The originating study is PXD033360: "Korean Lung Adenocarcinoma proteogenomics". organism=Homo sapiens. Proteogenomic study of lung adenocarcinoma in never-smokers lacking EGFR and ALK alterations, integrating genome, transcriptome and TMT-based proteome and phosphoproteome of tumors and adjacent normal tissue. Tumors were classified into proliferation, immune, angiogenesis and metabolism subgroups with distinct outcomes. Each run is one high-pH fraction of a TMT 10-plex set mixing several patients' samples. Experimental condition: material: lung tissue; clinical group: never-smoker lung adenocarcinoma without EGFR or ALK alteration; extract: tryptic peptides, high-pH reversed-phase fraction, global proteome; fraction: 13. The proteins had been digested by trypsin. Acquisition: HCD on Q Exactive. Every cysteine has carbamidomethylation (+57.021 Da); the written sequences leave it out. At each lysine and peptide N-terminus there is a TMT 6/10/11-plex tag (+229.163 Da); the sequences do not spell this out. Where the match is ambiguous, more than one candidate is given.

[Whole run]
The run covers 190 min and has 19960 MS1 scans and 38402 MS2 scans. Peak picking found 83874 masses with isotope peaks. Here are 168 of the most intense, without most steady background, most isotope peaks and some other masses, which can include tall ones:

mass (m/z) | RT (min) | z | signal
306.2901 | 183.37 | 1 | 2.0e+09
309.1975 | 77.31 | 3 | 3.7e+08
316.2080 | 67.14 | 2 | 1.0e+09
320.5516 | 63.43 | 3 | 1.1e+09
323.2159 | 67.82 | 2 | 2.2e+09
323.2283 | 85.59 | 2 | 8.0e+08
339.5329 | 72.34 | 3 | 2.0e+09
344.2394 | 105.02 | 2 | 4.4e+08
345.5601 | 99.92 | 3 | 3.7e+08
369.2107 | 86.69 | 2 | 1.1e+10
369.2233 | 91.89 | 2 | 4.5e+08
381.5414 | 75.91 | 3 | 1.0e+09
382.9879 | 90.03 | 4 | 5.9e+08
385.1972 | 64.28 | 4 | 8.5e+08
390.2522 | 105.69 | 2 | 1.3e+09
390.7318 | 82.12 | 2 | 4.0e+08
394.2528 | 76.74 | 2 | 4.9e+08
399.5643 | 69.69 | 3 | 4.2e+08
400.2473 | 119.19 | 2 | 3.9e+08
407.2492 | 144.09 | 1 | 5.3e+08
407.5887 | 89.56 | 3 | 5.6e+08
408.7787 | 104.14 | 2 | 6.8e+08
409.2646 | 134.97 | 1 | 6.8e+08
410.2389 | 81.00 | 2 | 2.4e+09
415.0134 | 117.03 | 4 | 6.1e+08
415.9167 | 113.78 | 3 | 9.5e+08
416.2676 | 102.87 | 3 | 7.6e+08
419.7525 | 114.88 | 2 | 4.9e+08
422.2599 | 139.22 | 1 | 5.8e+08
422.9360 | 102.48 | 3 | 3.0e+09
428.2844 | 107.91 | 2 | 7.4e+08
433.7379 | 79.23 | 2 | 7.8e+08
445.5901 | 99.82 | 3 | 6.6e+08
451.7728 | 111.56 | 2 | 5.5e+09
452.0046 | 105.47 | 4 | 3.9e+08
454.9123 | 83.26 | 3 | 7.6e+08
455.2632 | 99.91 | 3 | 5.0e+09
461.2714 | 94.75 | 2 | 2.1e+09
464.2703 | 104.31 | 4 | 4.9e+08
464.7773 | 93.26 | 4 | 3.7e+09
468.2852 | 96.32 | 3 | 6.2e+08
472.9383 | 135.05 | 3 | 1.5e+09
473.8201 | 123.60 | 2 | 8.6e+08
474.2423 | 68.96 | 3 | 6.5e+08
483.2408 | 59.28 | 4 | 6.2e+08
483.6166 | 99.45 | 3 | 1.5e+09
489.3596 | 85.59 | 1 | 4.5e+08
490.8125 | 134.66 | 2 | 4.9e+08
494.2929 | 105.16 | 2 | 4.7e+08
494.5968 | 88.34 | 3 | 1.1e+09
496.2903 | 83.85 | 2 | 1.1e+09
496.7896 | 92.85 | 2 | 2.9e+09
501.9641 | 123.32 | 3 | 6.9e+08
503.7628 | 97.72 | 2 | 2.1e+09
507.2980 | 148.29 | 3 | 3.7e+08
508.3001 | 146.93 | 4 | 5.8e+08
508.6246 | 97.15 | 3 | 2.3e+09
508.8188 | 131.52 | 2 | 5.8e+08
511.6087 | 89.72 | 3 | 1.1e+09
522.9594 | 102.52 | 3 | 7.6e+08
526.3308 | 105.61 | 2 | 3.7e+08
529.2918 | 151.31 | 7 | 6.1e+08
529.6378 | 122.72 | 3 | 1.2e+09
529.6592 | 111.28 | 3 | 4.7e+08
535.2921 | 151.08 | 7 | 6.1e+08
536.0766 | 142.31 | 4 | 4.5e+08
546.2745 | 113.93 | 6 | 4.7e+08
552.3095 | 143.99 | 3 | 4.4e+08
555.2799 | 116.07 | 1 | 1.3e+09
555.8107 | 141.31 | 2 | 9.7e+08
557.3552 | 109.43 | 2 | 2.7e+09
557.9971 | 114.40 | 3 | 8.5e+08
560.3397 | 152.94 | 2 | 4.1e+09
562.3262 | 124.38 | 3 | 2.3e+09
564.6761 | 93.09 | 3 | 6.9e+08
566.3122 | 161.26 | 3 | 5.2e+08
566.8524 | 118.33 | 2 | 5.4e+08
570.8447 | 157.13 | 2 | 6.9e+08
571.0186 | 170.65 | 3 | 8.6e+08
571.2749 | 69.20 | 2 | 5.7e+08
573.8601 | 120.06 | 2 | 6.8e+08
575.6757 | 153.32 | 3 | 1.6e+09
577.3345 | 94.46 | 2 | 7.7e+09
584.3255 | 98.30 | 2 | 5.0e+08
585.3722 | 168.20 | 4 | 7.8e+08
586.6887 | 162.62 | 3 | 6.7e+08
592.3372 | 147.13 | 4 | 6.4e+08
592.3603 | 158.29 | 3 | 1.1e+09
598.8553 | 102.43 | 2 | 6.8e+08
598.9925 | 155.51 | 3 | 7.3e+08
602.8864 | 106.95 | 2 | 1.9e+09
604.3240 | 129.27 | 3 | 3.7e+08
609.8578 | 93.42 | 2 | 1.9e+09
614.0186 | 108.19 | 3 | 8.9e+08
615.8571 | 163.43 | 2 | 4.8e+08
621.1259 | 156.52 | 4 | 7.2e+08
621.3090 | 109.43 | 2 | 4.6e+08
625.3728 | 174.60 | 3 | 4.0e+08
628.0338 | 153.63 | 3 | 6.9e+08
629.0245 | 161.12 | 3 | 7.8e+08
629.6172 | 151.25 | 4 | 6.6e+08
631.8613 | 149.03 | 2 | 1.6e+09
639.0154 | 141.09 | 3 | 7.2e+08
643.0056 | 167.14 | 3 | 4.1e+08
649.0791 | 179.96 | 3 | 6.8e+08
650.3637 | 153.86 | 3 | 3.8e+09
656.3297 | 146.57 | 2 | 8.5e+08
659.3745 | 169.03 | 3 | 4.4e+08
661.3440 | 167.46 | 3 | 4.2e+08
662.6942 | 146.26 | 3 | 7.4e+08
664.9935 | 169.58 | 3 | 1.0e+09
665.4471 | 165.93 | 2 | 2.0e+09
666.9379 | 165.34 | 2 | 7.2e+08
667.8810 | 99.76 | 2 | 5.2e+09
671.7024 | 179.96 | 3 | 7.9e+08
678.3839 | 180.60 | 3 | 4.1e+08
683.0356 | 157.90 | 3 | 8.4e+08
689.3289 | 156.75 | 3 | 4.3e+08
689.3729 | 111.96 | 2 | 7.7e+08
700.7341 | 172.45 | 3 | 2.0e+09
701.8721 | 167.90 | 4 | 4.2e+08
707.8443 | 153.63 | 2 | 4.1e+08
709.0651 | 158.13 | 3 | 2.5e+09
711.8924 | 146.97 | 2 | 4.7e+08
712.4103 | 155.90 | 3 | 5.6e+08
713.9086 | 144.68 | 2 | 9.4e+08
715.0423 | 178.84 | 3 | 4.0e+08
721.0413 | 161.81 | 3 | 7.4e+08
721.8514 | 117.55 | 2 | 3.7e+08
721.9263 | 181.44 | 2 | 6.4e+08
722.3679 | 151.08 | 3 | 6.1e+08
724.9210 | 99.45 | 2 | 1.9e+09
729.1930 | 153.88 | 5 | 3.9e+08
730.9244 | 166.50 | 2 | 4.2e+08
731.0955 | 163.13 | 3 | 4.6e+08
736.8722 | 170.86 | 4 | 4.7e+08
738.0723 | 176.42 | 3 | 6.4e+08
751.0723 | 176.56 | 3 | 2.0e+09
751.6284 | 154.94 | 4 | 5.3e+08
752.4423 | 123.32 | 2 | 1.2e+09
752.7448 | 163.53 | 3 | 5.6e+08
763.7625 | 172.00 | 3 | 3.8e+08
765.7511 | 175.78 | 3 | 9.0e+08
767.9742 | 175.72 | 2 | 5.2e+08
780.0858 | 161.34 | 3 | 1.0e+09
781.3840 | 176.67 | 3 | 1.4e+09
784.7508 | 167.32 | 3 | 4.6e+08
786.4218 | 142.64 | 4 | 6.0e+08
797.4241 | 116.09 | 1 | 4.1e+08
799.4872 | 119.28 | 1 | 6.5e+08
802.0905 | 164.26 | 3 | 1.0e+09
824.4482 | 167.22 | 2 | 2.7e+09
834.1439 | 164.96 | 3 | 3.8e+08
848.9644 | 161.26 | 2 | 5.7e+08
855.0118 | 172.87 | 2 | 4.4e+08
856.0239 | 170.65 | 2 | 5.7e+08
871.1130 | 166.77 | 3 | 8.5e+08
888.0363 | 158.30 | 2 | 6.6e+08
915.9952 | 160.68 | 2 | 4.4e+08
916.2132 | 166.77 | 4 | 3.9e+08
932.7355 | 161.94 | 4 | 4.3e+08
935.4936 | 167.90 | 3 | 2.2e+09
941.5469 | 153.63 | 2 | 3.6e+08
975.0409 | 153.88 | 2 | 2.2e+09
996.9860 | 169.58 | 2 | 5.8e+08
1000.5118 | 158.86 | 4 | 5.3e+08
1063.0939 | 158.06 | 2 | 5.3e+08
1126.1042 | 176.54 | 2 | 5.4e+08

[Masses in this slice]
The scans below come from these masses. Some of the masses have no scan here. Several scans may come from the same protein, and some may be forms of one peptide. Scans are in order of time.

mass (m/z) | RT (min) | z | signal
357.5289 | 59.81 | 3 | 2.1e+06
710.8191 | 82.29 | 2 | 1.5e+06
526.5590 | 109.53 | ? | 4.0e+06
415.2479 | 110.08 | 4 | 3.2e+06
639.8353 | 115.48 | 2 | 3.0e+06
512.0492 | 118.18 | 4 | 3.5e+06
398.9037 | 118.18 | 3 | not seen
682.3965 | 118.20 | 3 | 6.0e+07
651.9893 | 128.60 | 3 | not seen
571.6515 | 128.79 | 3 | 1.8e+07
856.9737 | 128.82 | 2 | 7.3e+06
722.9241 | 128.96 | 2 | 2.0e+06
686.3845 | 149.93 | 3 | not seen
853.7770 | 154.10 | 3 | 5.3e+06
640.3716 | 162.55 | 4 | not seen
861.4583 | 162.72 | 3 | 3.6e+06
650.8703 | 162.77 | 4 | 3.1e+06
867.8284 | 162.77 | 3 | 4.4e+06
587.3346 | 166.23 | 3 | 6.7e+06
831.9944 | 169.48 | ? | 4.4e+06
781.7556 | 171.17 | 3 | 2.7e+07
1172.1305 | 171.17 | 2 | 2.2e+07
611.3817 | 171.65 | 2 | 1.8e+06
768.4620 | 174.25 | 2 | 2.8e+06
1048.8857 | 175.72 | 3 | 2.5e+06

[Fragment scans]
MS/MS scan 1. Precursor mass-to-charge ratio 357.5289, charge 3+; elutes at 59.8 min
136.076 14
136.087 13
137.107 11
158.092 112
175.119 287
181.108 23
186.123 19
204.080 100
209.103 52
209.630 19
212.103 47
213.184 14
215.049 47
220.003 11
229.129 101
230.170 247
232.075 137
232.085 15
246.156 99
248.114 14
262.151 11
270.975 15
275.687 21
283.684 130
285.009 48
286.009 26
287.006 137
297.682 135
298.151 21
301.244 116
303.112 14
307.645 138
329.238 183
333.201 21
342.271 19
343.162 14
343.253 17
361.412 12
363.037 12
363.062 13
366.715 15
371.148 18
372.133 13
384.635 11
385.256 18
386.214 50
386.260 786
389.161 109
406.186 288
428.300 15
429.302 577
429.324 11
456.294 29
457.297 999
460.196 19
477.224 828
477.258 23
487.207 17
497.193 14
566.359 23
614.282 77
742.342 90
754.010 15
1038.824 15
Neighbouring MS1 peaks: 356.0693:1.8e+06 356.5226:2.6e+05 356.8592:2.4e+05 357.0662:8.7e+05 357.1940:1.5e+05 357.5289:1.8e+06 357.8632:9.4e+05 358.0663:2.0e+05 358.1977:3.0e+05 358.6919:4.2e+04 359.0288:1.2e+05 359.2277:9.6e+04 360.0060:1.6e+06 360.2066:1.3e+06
Putative IDs:
1. VGAHACAR (confident, 99%)
Source protein: NF-kappa-B inhibitor beta (NFKBIB, Q15653)
Annotation: 158.092 (y1-NH3), 175.119 (y1), 181.108 (internal AH-CO), 204.080 (internal AC-CO), 209.103 (internal AH), 229.129 (y2-NH3), 230.170 (whole tag), 232.075 (internal AC), 246.156 (y2), 297.682 (b4++), 301.244 (a1), 303.112 (internal ACA), 307.645 (y5++), 329.238 (b1), 333.201 (b5++), 343.162 (y6++), 386.260 (b2), 389.161 (y3-NH3), 406.186 (y3), 429.302 (a3), 457.297 (b3), 460.196 (y4-NH3), 477.224 (y4), 614.282 (y5), 742.342 (y7)

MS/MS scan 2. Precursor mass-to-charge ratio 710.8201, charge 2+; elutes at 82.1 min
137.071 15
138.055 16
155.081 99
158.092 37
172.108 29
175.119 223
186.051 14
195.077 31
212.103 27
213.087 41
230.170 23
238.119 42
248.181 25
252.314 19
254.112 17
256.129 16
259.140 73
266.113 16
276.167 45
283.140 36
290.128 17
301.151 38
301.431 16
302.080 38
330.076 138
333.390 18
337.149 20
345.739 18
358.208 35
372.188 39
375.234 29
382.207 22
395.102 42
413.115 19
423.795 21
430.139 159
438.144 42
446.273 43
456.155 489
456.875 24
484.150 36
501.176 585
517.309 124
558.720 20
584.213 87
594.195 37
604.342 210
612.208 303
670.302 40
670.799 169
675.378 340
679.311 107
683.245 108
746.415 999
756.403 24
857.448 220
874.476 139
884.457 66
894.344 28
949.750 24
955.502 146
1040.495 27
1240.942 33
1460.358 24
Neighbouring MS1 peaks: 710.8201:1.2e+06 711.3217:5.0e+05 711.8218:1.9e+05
Putative IDs: unknown

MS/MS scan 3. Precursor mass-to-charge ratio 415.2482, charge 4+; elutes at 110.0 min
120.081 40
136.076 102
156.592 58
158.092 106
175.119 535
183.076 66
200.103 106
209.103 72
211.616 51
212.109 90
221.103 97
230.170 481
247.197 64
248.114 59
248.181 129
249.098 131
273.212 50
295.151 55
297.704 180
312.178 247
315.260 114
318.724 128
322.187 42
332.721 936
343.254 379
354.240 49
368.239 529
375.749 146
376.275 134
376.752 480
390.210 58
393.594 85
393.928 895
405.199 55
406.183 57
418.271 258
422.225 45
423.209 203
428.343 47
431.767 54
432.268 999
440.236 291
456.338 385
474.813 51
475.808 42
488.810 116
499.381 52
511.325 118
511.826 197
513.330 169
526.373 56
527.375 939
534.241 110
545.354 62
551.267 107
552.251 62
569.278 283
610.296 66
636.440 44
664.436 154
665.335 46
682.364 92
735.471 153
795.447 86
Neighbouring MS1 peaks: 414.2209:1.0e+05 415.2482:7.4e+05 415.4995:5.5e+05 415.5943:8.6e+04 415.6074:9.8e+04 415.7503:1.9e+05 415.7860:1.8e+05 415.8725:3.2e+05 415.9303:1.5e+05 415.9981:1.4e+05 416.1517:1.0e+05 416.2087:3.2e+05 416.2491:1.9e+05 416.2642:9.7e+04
Putative IDs:
1. IIAHAQLLEQHR (confident, 99%)
Source protein: Multifunctional protein CAD (CAD, P27708)
Annotation: 156.592 (y2++), 158.092 (y1-NH3), 175.119 (y1), 200.103 (internal AQ), 209.103 (internal AH), 212.109 (y3-NH3++), 230.170 (whole tag), 295.151 (y2-NH3), 312.178 (y2), 315.260 (a1), 322.187 (internal IAH), 332.721 (b4++), 343.254 (b1), 368.239 (b5++), 422.225 (y3-H2O), 423.209 (y3-NH3), 428.343 (a2), 432.268 (b6++), 440.236 (y3), 456.338 (b2), 488.810 (b7++), 499.381 (a3), 527.375 (b3), 545.354 (b8++), 551.267 (y4-H2O), 552.251 (y4-NH3), 569.278 (y4), 636.440 (a4), 664.436 (b4), 665.335 (y5-NH3), 682.364 (y5), 735.471 (b5), 795.447 (y6)

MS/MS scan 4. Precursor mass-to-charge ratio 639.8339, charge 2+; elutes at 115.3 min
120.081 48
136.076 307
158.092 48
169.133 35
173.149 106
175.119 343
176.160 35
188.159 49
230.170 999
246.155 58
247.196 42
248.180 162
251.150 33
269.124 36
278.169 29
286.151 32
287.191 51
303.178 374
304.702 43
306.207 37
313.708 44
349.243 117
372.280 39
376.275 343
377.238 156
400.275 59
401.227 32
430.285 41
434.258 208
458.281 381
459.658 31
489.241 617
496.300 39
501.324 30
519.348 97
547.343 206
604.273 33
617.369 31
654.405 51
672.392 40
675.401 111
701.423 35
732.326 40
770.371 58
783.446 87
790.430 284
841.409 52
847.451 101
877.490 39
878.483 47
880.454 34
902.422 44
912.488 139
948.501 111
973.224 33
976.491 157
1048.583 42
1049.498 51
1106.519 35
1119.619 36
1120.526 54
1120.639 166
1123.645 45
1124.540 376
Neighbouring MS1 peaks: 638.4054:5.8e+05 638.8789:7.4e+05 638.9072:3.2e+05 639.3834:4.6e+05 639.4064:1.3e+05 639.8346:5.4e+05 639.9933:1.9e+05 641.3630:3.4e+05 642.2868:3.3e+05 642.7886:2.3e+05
Putative IDs: no peptide assigned

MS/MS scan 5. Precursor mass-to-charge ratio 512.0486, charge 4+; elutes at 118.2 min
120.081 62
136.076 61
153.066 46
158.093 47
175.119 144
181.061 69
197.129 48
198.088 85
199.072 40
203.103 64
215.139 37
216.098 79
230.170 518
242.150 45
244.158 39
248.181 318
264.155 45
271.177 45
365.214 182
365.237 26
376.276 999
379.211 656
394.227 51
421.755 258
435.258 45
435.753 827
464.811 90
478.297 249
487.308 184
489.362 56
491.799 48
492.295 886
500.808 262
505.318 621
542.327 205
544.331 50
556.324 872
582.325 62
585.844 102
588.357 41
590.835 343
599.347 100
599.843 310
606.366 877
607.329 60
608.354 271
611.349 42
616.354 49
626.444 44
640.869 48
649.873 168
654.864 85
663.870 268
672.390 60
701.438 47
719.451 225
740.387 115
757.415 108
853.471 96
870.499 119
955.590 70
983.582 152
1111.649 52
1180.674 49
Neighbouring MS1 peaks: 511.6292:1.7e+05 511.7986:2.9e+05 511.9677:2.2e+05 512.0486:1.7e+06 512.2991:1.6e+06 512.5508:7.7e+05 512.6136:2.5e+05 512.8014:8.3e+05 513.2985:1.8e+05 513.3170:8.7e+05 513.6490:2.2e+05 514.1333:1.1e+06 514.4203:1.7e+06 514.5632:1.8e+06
Putative IDs:
1. RNQELLQSQLTEK (confident, 99%)
Source protein: General vesicular transport factor p115 (USO1, O60763)
Annotation: 197.129 (internal LT-H2O), 198.088 (internal QS-H2O), 215.139 (internal LT), 216.098 (internal QS), 230.170 (whole tag), 242.150 (b2-NH3++), 244.158 (y2-H2O++), 376.276 (y1), 379.211 (b4++), 435.753 (b5++), 487.308 (y2-H2O), 492.295 (b6++), 505.318 (y2), 556.324 (b7++), 588.357 (y3-H2O), 590.835 (b8-H2O++), 599.843 (b8++), 606.366 (y3), 611.349 (b3-NH3), 654.864 (b9-H2O++), 663.870 (b9++), 701.438 (y4-H2O), 719.451 (y4), 740.387 (b4-NH3), 757.415 (b4), 853.471 (b5-NH3), 870.499 (b5), 955.590 (a6), 983.582 (b6), 1111.649 (b7)

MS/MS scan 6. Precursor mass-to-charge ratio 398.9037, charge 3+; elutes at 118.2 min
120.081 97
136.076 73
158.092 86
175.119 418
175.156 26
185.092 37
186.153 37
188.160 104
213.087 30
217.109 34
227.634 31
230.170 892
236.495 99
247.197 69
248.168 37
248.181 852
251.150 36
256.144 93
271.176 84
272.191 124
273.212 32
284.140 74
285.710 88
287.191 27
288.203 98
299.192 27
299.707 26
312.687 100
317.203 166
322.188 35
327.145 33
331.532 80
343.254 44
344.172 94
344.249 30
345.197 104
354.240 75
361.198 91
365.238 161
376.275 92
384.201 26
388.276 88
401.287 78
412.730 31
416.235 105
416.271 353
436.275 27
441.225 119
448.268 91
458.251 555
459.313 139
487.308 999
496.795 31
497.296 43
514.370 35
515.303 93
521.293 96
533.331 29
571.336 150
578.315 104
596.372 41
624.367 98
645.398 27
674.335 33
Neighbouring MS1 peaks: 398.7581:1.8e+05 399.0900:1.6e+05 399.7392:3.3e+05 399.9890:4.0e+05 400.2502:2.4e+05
Putative IDs:
1. SVAHLPWR (confident, 99%)
Source protein: Putative lipid scramblase CLPTM1 (CLPTM1, O96005)
Annotation: 158.092 (y1-NH3), 175.119 (y1), 230.170 (whole tag), 251.150 (internal HL), 256.144 (internal PW-CO), 284.140 (internal PW), 312.687 (b4++), 317.203 (b1), 322.188 (internal AHL), 344.172 (y2-NH3), 361.198 (y2), 388.276 (a2), 416.271 (b2), 441.225 (y3-NH3), 458.251 (y3), 459.313 (a3), 487.308 (b3), 571.336 (y4), 596.372 (a4), 624.367 (b4)

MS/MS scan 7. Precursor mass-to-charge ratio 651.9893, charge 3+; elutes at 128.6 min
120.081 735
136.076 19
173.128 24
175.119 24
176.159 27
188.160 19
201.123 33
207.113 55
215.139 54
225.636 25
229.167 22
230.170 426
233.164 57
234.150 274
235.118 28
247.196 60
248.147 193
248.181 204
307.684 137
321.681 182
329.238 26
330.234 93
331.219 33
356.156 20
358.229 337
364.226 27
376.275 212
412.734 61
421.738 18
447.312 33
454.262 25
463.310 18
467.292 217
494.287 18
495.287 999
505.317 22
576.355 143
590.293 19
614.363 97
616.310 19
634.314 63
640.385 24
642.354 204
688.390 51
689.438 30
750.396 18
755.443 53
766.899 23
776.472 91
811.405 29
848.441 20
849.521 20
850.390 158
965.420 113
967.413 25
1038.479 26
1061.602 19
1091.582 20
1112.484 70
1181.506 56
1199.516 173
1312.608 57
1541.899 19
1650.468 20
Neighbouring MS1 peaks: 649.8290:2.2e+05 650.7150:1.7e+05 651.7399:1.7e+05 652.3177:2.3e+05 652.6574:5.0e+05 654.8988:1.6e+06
Putative IDs:
1. QHFISFDTDRSGTVD (confident, 99%)
Source protein: Sorcin (SRI, P30626)
Annotation: 120.081 (imm F), 173.128 (internal IS-CO), 201.123 (internal IS), 230.170 (whole tag), 248.147 (b2++), 321.681 (b3++), 330.234 (a1), 358.229 (b1), 412.734 (b5-H2O++), 421.738 (b5++), 467.292 (a2), 495.287 (b2), 614.363 (a3), 616.310 (y6-H2O), 634.314 (y6), 642.354 (b3), 755.443 (b4), 850.390 (y8), 965.420 (y9), 1112.484 (y10), 1181.506 (y11-H2O), 1199.516 (y11), 1312.608 (y12)

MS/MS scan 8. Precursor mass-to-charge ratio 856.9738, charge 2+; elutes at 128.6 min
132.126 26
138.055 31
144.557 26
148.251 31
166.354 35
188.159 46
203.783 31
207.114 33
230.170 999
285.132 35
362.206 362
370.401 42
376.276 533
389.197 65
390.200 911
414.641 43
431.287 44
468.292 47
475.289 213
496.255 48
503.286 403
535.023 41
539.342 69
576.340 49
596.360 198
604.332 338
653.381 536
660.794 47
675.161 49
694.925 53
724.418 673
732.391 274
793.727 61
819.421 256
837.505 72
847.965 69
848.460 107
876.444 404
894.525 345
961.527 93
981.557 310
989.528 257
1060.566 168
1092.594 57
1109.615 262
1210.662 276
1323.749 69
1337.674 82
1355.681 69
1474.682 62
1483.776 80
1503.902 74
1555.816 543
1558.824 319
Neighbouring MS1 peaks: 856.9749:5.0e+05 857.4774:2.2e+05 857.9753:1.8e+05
Putative IDs:
1. CLTQSGIAGGYK (confident, 99%)
Source protein: Sorcin (SRI, P30626)
Annotation: 230.170 (whole tag), 362.206 (a1), 376.276 (y1), 390.200 (b1), 475.289 (a2), 503.286 (b2), 539.342 (y2), 576.340 (a3), 596.360 (y3), 604.332 (b3), 653.381 (y4), 724.418 (y5), 732.391 (b4), 819.421 (b5), 837.505 (y6), 847.965 (parent-H2O++), 848.460 (parent-NH3++), 876.444 (b6), 894.525 (y7), 961.527 (a7), 981.557 (y8), 989.528 (b7), 1060.566 (b8), 1092.594 (y9-NH3), 1109.615 (y9), 1210.662 (y10), 1323.749 (y11), 1337.674 (b11)

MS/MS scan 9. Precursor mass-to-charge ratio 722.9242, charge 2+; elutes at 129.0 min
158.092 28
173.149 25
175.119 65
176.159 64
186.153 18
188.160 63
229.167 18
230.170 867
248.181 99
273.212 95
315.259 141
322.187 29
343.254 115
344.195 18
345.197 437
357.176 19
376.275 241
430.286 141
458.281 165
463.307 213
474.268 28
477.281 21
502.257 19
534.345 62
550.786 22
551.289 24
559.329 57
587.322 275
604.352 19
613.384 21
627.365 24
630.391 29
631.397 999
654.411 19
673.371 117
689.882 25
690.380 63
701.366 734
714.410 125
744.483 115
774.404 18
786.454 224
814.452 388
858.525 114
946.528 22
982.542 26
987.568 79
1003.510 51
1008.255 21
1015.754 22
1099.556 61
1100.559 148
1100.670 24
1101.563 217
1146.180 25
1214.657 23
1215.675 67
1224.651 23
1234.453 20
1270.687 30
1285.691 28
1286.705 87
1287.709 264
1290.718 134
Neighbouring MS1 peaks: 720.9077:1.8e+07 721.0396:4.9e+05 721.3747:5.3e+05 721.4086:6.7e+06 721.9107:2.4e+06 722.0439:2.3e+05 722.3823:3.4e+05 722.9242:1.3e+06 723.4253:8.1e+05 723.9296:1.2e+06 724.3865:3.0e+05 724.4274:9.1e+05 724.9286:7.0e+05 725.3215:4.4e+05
Putative IDs:
1. DLENLPASK (confident, 99%)
Source protein: Actin-related protein 2/3 complex subunit 2 (ARPC2, O15144)
Annotation: 230.170 (whole tag), 345.197 (b1), 357.176 (internal LEN), 376.275 (y1), 430.286 (a2), 458.281 (b2), 463.307 (y2), 534.345 (y3), 559.329 (a3), 587.322 (b3), 613.384 (y4-H2O), 631.397 (y4), 673.371 (a4), 701.366 (b4), 714.410 (parent-NH3++), 744.483 (y5), 786.454 (a5), 814.452 (b5), 858.525 (y6), 982.542 (b7), 987.568 (y7)

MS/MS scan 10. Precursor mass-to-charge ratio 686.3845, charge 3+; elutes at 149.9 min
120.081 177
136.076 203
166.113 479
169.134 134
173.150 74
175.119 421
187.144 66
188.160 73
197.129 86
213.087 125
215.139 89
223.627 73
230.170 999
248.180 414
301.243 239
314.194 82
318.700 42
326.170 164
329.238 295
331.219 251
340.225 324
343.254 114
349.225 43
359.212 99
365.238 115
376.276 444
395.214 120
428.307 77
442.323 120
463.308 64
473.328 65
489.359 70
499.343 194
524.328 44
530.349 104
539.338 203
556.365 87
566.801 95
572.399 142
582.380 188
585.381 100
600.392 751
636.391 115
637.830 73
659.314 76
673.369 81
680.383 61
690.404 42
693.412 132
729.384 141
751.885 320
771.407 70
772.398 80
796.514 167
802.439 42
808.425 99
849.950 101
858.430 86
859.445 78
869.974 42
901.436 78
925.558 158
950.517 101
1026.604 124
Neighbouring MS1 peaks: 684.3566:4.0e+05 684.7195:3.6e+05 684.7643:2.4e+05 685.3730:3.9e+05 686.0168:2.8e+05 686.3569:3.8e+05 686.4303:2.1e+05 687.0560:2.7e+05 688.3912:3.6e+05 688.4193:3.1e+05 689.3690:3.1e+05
Putative IDs:
1. VLGTPVETIELTEDRR (confident, 99%)
Source protein: Multifunctional protein CAD (CAD, P27708)
Annotation: 166.113 (y2++), 169.134 (internal PV-CO), 175.119 (y1), 187.144 (internal TI-CO), 197.129 (internal PV), 215.139 (internal TI), 223.627 (y3++), 230.170 (whole tag), 301.243 (a1), 314.194 (y2-NH3), 326.170 (internal PVE), 329.238 (b1), 331.219 (y2), 395.214 (y6++), 442.323 (b2), 499.343 (b3), 566.801 (y9++), 572.399 (a4), 582.380 (b4-H2O), 600.392 (b4), 659.314 (y5-NH3), 680.383 (parent-H2O+++), 729.384 (y12++), 771.407 (y6-H2O), 772.398 (y6-NH3), 796.514 (b6), 808.425 (y14++), 901.436 (y7-NH3), 925.558 (b7), 1026.604 (b8)

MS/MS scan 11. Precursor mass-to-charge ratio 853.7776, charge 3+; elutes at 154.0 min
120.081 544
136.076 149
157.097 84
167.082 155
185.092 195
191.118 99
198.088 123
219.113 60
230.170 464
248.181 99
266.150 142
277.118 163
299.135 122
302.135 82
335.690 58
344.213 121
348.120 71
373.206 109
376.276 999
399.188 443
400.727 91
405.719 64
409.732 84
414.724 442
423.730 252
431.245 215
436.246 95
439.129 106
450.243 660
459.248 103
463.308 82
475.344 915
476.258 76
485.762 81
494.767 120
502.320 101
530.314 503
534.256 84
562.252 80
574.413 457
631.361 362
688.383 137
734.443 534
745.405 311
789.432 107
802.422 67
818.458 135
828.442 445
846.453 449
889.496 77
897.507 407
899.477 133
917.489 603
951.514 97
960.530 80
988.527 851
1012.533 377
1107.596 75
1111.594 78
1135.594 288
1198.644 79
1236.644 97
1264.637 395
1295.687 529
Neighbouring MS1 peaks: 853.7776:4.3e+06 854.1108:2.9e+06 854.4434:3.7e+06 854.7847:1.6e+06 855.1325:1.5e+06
Putative IDs:
1. NSVTGGTAAFEPSVDYCVVK (confident, 99%)
Source protein: Multifunctional protein CAD (CAD, P27708)
Annotation: 120.081 (imm F), 136.076 (imm Y), 157.097 (internal PS-CO), 167.082 (internal PS-H2O), 185.092 (internal PS), 191.118 (internal AF-CO), 219.113 (internal AF), 230.170 (whole tag), 277.118 (internal FE), 302.135 (internal SVD), 344.213 (b1), 376.276 (y1), 399.188 (internal PSVD), 431.245 (b2), 439.129 (internal DYC), 475.344 (y2), 502.320 (a3), 530.314 (b3), 562.252 (internal PSVDY), 574.413 (y3), 631.361 (b4), 688.383 (b5), 734.443 (y4), 745.405 (b6), 818.458 (a7), 828.442 (b7-H2O), 846.453 (b7), 889.496 (a8), 897.507 (y5), 899.477 (b8-H2O), 917.489 (b8), 960.530 (a9), 988.527 (b9), 1012.533 (y6), 1107.596 (a10), 1111.594 (y7), 1135.594 (b10), 1198.644 (y8), 1236.644 (a11), 1264.637 (b11), 1295.687 (y9)

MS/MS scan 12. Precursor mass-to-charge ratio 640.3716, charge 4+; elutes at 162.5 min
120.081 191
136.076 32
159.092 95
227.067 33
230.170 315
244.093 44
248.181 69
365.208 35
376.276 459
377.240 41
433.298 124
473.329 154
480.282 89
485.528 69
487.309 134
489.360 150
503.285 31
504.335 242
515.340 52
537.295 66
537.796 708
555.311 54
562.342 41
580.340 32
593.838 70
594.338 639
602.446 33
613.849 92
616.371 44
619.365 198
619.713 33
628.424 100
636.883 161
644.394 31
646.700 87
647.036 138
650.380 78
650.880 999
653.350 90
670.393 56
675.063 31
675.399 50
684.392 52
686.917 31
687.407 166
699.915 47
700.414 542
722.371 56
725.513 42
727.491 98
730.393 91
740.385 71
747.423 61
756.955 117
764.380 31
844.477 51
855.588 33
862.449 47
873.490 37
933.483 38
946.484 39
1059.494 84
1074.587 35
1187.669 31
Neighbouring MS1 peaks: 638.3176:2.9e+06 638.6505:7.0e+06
Putative IDs:
1. KEQDDLLVLLADQDQK (confident, 99%)
Source protein: General vesicular transport factor p115 (USO1, O60763)
Annotation: 230.170 (whole tag), 244.093 (internal QD), 365.208 (y4-H2O++), 376.276 (y1), 480.282 (b4++), 487.309 (y2-NH3), 504.335 (y2), 537.796 (b5++), 594.338 (b6++), 619.365 (y3), 650.880 (b7++), 700.414 (b8++), 730.393 (y4-NH3), 747.423 (y4), 756.955 (b9++), 862.449 (y5), 933.483 (y6), 1074.587 (b5), 1187.669 (b6)

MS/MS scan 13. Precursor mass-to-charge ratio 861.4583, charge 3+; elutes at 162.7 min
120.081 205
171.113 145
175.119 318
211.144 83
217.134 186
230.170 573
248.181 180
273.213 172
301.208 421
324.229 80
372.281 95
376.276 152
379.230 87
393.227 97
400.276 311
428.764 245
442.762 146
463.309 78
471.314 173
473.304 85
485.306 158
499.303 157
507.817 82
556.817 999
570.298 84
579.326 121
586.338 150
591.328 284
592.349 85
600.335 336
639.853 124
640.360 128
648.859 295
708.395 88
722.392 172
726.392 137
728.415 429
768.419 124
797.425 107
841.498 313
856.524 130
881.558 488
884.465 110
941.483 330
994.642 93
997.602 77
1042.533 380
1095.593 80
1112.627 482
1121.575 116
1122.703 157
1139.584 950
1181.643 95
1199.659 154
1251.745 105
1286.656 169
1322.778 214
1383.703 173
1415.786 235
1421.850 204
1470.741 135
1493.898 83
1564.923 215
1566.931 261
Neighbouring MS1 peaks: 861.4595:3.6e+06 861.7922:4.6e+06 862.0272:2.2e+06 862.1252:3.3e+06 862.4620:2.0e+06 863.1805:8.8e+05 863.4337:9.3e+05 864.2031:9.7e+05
Putative IDs:
1. SRPSQVLDSPFPTGSAFGFSLR (confident, 99%)
Source protein: Integrin alpha-IIb (ITGA2B, P08514)
Annotation: 120.081 (imm F), 175.119 (y1), 230.170 (whole tag), 393.227 (b5++), 442.762 (b6++), 473.304 (b2), 499.303 (b7++), 556.817 (b8++), 570.298 (y11++), 579.326 (y5), 591.328 (b9-H2O++), 600.335 (b9++), 639.853 (b10-H2O++), 640.360 (b4-NH3), 648.859 (b10++), 722.392 (b11++), 726.392 (y6), 768.419 (b5-NH3), 797.425 (y7), 884.465 (y8), 941.483 (y9), 997.602 (b7), 1042.533 (y10), 1095.593 (b8-NH3), 1112.627 (b8), 1121.575 (y11-H2O), 1139.584 (y11), 1181.643 (b9-H2O), 1199.659 (b9), 1286.656 (y12), 1383.703 (y13), 1470.741 (y14)
Looks chimeric with: AVAEQIPLLVQGVR, charge 2, m/z 861.53; its peaks: 400.276 (b2), 471.314 (b3), 728.415 (b5), 841.498 (b6), 881.558 (y8), 994.642 (y9), 1122.703 (y10), 1251.745 (y11), 1322.778 (y12), 1421.850 (y13)

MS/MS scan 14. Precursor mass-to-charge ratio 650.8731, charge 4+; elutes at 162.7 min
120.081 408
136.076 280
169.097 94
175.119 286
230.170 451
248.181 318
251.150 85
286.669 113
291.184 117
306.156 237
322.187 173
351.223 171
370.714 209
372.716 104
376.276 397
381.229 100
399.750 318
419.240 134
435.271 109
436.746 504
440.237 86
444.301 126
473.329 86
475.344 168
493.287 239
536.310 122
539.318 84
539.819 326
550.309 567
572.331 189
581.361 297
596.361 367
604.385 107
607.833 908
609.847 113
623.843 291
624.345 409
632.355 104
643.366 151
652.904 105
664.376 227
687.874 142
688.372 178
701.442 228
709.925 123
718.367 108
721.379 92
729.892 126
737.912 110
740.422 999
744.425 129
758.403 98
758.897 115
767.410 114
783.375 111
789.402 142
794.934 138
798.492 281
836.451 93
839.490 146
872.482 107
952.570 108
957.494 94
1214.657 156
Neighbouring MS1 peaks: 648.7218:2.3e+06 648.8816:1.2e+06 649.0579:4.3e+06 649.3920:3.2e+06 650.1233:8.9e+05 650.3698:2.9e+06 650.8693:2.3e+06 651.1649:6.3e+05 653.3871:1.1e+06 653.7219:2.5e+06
Putative IDs:
1. RSGLVVEEDLFNTLPPEVK (confident, 99%)
Source protein: Volume-regulated anion channel subunit LRRC8A (LRRC8A, Q8IWT6)
Annotation: 120.081 (imm F), 230.170 (whole tag), 351.223 (y4++), 376.276 (y1), 399.750 (y5++), 475.344 (y2), 604.385 (y3), 607.833 (b9++), 664.376 (b10++), 701.442 (y4), 737.912 (b11++), 794.934 (b12++), 798.492 (y5), 836.451 (b13-H2O++), 952.570 (b7-H2O), 1214.657 (b9)

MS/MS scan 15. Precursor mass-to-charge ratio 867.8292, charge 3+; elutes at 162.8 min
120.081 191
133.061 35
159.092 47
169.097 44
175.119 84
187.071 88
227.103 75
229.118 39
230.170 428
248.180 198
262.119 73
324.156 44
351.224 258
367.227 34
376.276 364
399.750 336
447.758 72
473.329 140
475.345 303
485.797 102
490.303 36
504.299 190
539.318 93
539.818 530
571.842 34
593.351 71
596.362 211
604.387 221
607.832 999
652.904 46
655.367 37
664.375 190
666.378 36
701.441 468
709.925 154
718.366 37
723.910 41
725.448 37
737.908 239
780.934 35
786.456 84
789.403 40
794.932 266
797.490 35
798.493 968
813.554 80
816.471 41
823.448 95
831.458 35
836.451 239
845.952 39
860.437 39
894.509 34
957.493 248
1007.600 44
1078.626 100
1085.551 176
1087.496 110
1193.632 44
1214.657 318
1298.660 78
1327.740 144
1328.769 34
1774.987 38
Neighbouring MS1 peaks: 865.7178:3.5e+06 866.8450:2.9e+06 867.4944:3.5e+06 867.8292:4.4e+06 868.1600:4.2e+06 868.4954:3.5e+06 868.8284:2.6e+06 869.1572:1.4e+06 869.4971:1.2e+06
Putative IDs:
1. RSGLVVEEDLFNTLPPEVK at M+1 (confident, 99%)
Source protein: Volume-regulated anion channel subunit LRRC8A (LRRC8A, Q8IWT6)
Annotation: 120.081 (imm F), 227.103 (internal PE), 229.118 (internal VE), 230.170 (whole tag), 262.119 (internal FN), 324.156 (internal PPE), 351.224 (y4++), 376.276 (y1), 399.750 (y5++), 475.345 (y2), 485.797 (b7++), 604.387 (y3), 607.832 (b9++), 655.367 (b10-H2O++), 664.375 (b10++), 701.441 (y4), 725.448 (b5-NH3), 737.908 (b11++), 794.932 (b12++), 798.493 (y5), 836.451 (b13-H2O++), 1214.657 (b9), 1327.740 (b10)

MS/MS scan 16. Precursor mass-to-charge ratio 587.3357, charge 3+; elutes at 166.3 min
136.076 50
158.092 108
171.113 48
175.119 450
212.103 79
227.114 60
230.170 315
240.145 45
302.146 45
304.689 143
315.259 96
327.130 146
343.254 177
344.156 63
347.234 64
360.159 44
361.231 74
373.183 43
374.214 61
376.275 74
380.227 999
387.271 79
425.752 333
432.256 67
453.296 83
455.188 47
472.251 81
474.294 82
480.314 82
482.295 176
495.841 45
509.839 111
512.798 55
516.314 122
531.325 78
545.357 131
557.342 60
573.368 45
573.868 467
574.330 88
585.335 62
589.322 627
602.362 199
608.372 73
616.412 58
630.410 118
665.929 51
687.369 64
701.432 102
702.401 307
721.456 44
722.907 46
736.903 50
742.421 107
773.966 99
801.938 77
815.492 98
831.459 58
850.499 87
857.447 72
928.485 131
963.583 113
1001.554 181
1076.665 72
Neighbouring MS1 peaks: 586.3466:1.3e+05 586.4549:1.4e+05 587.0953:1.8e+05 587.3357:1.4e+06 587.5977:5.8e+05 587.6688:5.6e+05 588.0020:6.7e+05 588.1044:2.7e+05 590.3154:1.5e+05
Putative IDs:
1. LMDLLADSREVIR (confident, 99%)
Source protein: General vesicular transport factor p115 (USO1, O60763)
Annotation: 158.092 (y1-NH3), 175.119 (y1), 230.170 (whole tag), 315.259 (a1), 343.254 (b1), 360.159 (internal MDL), 373.183 (internal SRE), 380.227 (y6++), 387.271 (y3), 472.251 (internal SREV), 474.294 (b2), 516.314 (y4), 589.322 (b3), 687.369 (b10++), 702.401 (b4), 736.903 (b11++), 742.421 (y6-NH3), 815.492 (b5), 857.447 (y7-NH3), 928.485 (y8-NH3), 1001.554 (b7)

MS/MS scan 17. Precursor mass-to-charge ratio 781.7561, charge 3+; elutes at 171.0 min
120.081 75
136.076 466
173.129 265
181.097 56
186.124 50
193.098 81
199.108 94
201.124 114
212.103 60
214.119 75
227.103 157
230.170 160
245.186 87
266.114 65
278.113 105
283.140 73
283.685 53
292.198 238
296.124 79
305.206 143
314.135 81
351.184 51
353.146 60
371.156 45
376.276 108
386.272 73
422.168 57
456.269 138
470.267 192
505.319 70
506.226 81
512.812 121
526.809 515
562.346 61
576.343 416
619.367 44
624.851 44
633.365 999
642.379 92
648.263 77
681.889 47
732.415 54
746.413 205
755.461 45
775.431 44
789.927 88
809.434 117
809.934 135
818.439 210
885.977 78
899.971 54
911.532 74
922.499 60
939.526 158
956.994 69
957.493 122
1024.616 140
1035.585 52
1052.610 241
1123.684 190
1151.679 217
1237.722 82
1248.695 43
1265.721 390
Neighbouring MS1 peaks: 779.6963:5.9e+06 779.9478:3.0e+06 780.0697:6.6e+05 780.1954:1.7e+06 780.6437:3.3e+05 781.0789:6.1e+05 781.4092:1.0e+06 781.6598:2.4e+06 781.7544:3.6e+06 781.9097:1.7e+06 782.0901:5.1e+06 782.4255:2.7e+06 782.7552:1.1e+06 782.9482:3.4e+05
Putative IDs:
1. RVYGSFLVNPESGYNVSLL (confident, 99%)
Source protein: Actin-related protein 2/3 complex subunit 2 (ARPC2, O15144)
Annotation: 120.081 (imm F), 136.076 (imm Y), 173.129 (internal SL-CO), 186.124 (internal VN-CO), 199.108 (internal PE-CO), 201.124 (internal SL), 212.103 (internal NP), 214.119 (internal VN), 227.103 (internal PE), 230.170 (whole tag), 245.186 (y2), 278.113 (internal YN), 296.124 (internal PES-H2O), 314.135 (internal PES), 371.156 (internal PESG), 386.272 (b1), 422.168 (internal SGYN), 470.267 (b6++), 526.809 (b7++), 576.343 (b8++), 624.851 (b9-NH3++), 633.365 (b9++), 648.263 (internal PESGYN), 681.889 (b10++), 746.413 (b11++), 775.431 (b5-NH3), 789.927 (b12++), 809.434 (b13-H2O++), 809.934 (b13-H2O++ 13C), 818.439 (b13++), 899.971 (b14++), 911.532 (a6), 922.499 (b6-NH3), 939.526 (b6), 956.994 (b15++), 957.493 (b15++ 13C), 1024.616 (a7), 1035.585 (b7-NH3), 1052.610 (b7), 1123.684 (a8), 1151.679 (b8), 1237.722 (a9), 1248.695 (b9-NH3), 1265.721 (b9)

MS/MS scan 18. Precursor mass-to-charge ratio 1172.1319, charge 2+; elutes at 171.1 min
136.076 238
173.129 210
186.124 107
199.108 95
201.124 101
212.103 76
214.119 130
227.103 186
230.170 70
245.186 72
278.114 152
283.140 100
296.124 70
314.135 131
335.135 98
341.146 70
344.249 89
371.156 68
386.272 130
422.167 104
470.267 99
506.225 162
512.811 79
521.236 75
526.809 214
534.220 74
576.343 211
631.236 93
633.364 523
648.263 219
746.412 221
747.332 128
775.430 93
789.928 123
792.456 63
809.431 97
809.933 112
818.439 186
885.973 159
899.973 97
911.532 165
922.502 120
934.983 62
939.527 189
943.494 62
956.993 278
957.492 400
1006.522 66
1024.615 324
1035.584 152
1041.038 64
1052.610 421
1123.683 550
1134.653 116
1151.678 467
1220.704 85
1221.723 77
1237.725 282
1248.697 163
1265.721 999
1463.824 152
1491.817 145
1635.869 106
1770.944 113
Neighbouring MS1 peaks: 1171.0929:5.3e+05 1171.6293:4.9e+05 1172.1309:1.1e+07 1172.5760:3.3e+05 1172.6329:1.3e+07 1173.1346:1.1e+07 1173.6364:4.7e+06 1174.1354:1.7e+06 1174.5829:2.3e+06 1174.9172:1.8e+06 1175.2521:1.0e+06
Same neutral mass as scan 17, at another charge and at about the same time. The peaks in common include that scan's b9, b9++, b11++, b12++, b13++, b14++, b15++ and y2.
Putative IDs:
1. RVYGSFLVNPESGYNVSLL (confident, 99%)
Source protein: Actin-related protein 2/3 complex subunit 2 (ARPC2, O15144)
Annotation: 136.076 (imm Y), 173.129 (internal SL-CO), 186.124 (internal VN-CO), 199.108 (internal PE-CO), 201.124 (internal SL), 212.103 (internal NP), 214.119 (internal VN), 227.103 (internal PE), 230.170 (whole tag), 245.186 (y2), 278.114 (internal YN), 296.124 (internal PES-H2O), 314.135 (internal PES), 335.135 (internal GYN), 341.146 (internal NPE), 371.156 (internal PESG), 386.272 (b1), 422.167 (internal SGYN), 534.220 (internal PESGY), 633.364 (b9++), 648.263 (internal PESGYN), 746.412 (b11++), 775.430 (b5-NH3), 789.928 (b12++), 792.456 (b5), 809.431 (b13-H2O++), 809.933 (b13-NH3++), 818.439 (b13++), 899.973 (b14++), 911.532 (a6), 922.502 (b6-NH3), 939.527 (b6), 956.993 (b15++), 957.492 (b15++ 13C), 1006.522 (b16++), 1024.615 (a7), 1035.584 (b7-NH3), 1041.038 (b17-H2O++), 1052.610 (b7), 1123.683 (a8), 1134.653 (b8-NH3), 1151.678 (b8), 1237.725 (a9), 1248.697 (b9-NH3), 1265.721 (b9), 1463.824 (a11), 1491.817 (b11), 1635.869 (b13)

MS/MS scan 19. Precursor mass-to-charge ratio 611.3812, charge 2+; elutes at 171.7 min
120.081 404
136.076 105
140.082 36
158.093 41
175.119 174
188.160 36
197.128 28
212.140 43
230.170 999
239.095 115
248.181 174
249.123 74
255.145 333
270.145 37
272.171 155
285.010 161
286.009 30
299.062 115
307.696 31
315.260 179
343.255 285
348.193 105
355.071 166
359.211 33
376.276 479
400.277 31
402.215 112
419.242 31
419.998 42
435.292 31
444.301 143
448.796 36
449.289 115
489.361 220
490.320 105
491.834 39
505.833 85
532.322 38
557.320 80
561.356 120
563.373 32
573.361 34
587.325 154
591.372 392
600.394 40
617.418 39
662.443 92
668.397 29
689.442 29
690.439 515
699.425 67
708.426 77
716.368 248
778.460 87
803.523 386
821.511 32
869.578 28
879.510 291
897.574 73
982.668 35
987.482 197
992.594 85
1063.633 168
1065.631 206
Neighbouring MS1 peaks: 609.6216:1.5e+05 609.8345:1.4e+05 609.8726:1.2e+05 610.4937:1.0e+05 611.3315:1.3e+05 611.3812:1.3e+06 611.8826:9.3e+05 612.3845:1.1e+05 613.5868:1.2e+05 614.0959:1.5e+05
Putative IDs:
1. ITFVLFPR (confident, 99%)
Source protein: Actin-related protein 2/3 complex subunit 2 (ARPC2, O15144)
Annotation: 120.081 (imm F), 158.093 (y1-NH3), 175.119 (y1), 230.170 (whole tag), 249.123 (internal TF), 255.145 (y2-NH3), 272.171 (y2), 315.260 (a1), 343.255 (b1), 348.193 (internal TFV), 402.215 (y3-NH3), 419.242 (y3), 444.301 (b2), 532.322 (y4), 563.373 (a3), 573.361 (b3-H2O), 591.372 (b3), 662.443 (a4), 690.439 (b4), 778.460 (y6), 803.523 (b5), 879.510 (y7)

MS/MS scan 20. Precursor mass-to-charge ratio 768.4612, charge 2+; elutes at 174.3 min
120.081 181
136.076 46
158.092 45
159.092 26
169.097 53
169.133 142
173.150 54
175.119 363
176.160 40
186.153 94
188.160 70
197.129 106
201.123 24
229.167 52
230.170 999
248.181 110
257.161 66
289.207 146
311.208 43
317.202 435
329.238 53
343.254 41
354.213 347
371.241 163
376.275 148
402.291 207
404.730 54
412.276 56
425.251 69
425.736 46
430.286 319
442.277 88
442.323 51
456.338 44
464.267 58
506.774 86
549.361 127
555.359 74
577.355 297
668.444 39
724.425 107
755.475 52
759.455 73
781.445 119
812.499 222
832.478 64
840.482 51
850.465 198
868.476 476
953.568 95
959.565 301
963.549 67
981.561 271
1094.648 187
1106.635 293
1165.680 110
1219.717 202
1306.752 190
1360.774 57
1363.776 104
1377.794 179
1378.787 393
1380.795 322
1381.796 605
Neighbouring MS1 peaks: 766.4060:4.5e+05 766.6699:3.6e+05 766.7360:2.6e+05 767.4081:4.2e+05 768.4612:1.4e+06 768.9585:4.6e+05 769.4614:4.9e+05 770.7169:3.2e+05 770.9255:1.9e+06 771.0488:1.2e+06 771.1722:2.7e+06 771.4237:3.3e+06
Putative IDs:
1. SLFFGSILAPVR (confident, 99%)
Source protein: Cell cycle checkpoint control protein RAD9A (RAD9A, Q99638)
Annotation: 120.081 (imm F), 158.092 (y1-NH3), 169.097 (internal AP), 169.133 (internal PV-CO), 175.119 (y1), 197.129 (internal PV), 201.123 (internal SI), 230.170 (whole tag), 257.161 (y2-NH3), 289.207 (a1), 317.202 (b1), 354.213 (y3-NH3), 371.241 (y3), 402.291 (a2), 412.276 (b2-H2O), 425.251 (y4-NH3), 430.286 (b2), 442.277 (y4), 549.361 (a3), 555.359 (y5), 577.355 (b3), 668.444 (y6), 724.425 (b4), 755.475 (y7), 759.455 (parent-H2O++), 781.445 (b5), 812.499 (y8), 840.482 (a6), 850.465 (b6-H2O), 868.476 (b6), 953.568 (a7), 959.565 (y9), 963.549 (b7-H2O), 981.561 (b7), 1094.648 (b8), 1106.635 (y10), 1165.680 (b9), 1219.717 (y11)

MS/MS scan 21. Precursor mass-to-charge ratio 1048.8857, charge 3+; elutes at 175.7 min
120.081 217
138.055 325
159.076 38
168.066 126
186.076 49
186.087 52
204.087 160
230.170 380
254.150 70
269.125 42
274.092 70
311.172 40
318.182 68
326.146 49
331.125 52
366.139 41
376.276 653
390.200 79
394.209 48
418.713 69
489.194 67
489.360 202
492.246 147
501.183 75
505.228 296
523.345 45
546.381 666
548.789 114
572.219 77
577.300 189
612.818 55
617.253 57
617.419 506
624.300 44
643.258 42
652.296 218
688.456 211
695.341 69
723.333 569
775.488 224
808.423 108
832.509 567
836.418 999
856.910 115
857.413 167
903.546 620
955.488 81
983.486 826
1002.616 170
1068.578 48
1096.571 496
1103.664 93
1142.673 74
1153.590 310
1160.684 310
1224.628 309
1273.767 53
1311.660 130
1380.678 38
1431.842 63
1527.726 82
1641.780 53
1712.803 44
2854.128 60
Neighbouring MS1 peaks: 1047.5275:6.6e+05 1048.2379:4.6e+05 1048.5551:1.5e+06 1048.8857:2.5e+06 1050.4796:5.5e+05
Putative IDs:
1. CDFALFLGASSENAGTLGTVAGSAAGLK at M+1 (confident, 99%)
Source protein: Multifunctional protein CAD (CAD, P27708)
Annotation: 120.081 (imm F), 159.076 (internal AS), 186.087 (internal NA), 230.170 (whole tag), 318.182 (internal FLG), 331.125 (internal SEN), 376.276 (y1), 390.200 (b1), 489.360 (y2), 505.228 (b2), 546.381 (y3), 617.419 (y4), 624.300 (a3), 652.296 (b3), 688.456 (y5), 695.341 (a4), 723.333 (b4), 775.488 (y6), 808.423 (a5), 832.509 (y7), 836.418 (b5), 903.546 (y8), 955.488 (a6), 983.486 (b6), 1002.616 (y9), 1068.578 (a7), 1096.571 (b7), 1103.664 (y10), 1142.673 (y11-H2O), 1153.590 (b8), 1160.684 (y11), 1224.628 (b9), 1273.767 (y12), 1311.660 (b10), 1380.678 (b11-H2O), 1431.842 (y14), 1527.726 (b12), 1641.780 (b13), 1712.803 (b14)

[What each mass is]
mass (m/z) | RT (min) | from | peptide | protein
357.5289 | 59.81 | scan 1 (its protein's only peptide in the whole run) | VGAHACAR | NFKBIB (rests on one peptide)
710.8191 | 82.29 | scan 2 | unlabelled | -
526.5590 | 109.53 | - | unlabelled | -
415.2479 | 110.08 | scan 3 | IIAHAQLLEQHR | CAD
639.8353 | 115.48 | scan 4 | unlabelled | -
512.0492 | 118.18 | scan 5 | RNQELLQSQLTEK | USO1
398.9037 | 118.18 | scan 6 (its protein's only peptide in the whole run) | SVAHLPWR | CLPTM1 (rests on one peptide)
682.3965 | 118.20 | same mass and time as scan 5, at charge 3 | RNQELLQSQLTEK | USO1
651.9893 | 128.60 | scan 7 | QHFISFDTDRSGTVD | SRI
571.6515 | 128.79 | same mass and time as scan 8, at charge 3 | CLTQSGIAGGYK | SRI
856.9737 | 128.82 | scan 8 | CLTQSGIAGGYK | SRI
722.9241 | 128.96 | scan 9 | DLENLPASK | ARPC2
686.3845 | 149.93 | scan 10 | VLGTPVETIELTEDRR | CAD
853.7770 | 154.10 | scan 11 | NSVTGGTAAFEPSVDYCVVK | CAD
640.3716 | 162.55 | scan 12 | KEQDDLLVLLADQDQK | USO1
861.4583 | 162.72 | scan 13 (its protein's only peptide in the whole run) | SRPSQVLDSPFPTGSAFGFSLR | ITGA2B (rests on one peptide)
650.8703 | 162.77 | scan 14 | RSGLVVEEDLFNTLPPEVK | LRRC8A
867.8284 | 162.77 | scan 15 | RSGLVVEEDLFNTLPPEVK at M+1 | LRRC8A
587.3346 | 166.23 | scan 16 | LMDLLADSREVIR | USO1
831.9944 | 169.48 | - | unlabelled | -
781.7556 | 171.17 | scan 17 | RVYGSFLVNPESGYNVSLL | ARPC2
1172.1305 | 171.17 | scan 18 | RVYGSFLVNPESGYNVSLL | ARPC2
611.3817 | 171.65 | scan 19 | ITFVLFPR | ARPC2
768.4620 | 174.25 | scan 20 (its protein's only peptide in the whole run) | SLFFGSILAPVR | RAD9A (rests on one peptide)
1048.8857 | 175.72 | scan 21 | CDFALFLGASSENAGTLGTVAGSAAGLK at M+1 | CAD

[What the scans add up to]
- Scans 3, 10, 11 and 21: 4 peptides of Multifunctional protein CAD (CAD, P27708). These scans cover residues 501-516, 720-739, 843-854 and 1529-1556 of its 2225 residues.
- Scans 5, 12 and 16: 3 peptides of General vesicular transport factor p115 (USO1, O60763). These scans cover residues 171-183, 744-756 and 904-919 of its 962 residues.
- Scans 7 and 8: 2 peptides of Sorcin (SRI, P30626). These scans cover residues 57-68 and 107-121 of its 198 residues.
- Scans 9, 17, 18 and 19: 3 peptides of Actin-related protein 2/3 complex subunit 2 (ARPC2, O15144). These scans cover residues 78-96, 98-106 and 223-230 of its 300 residues.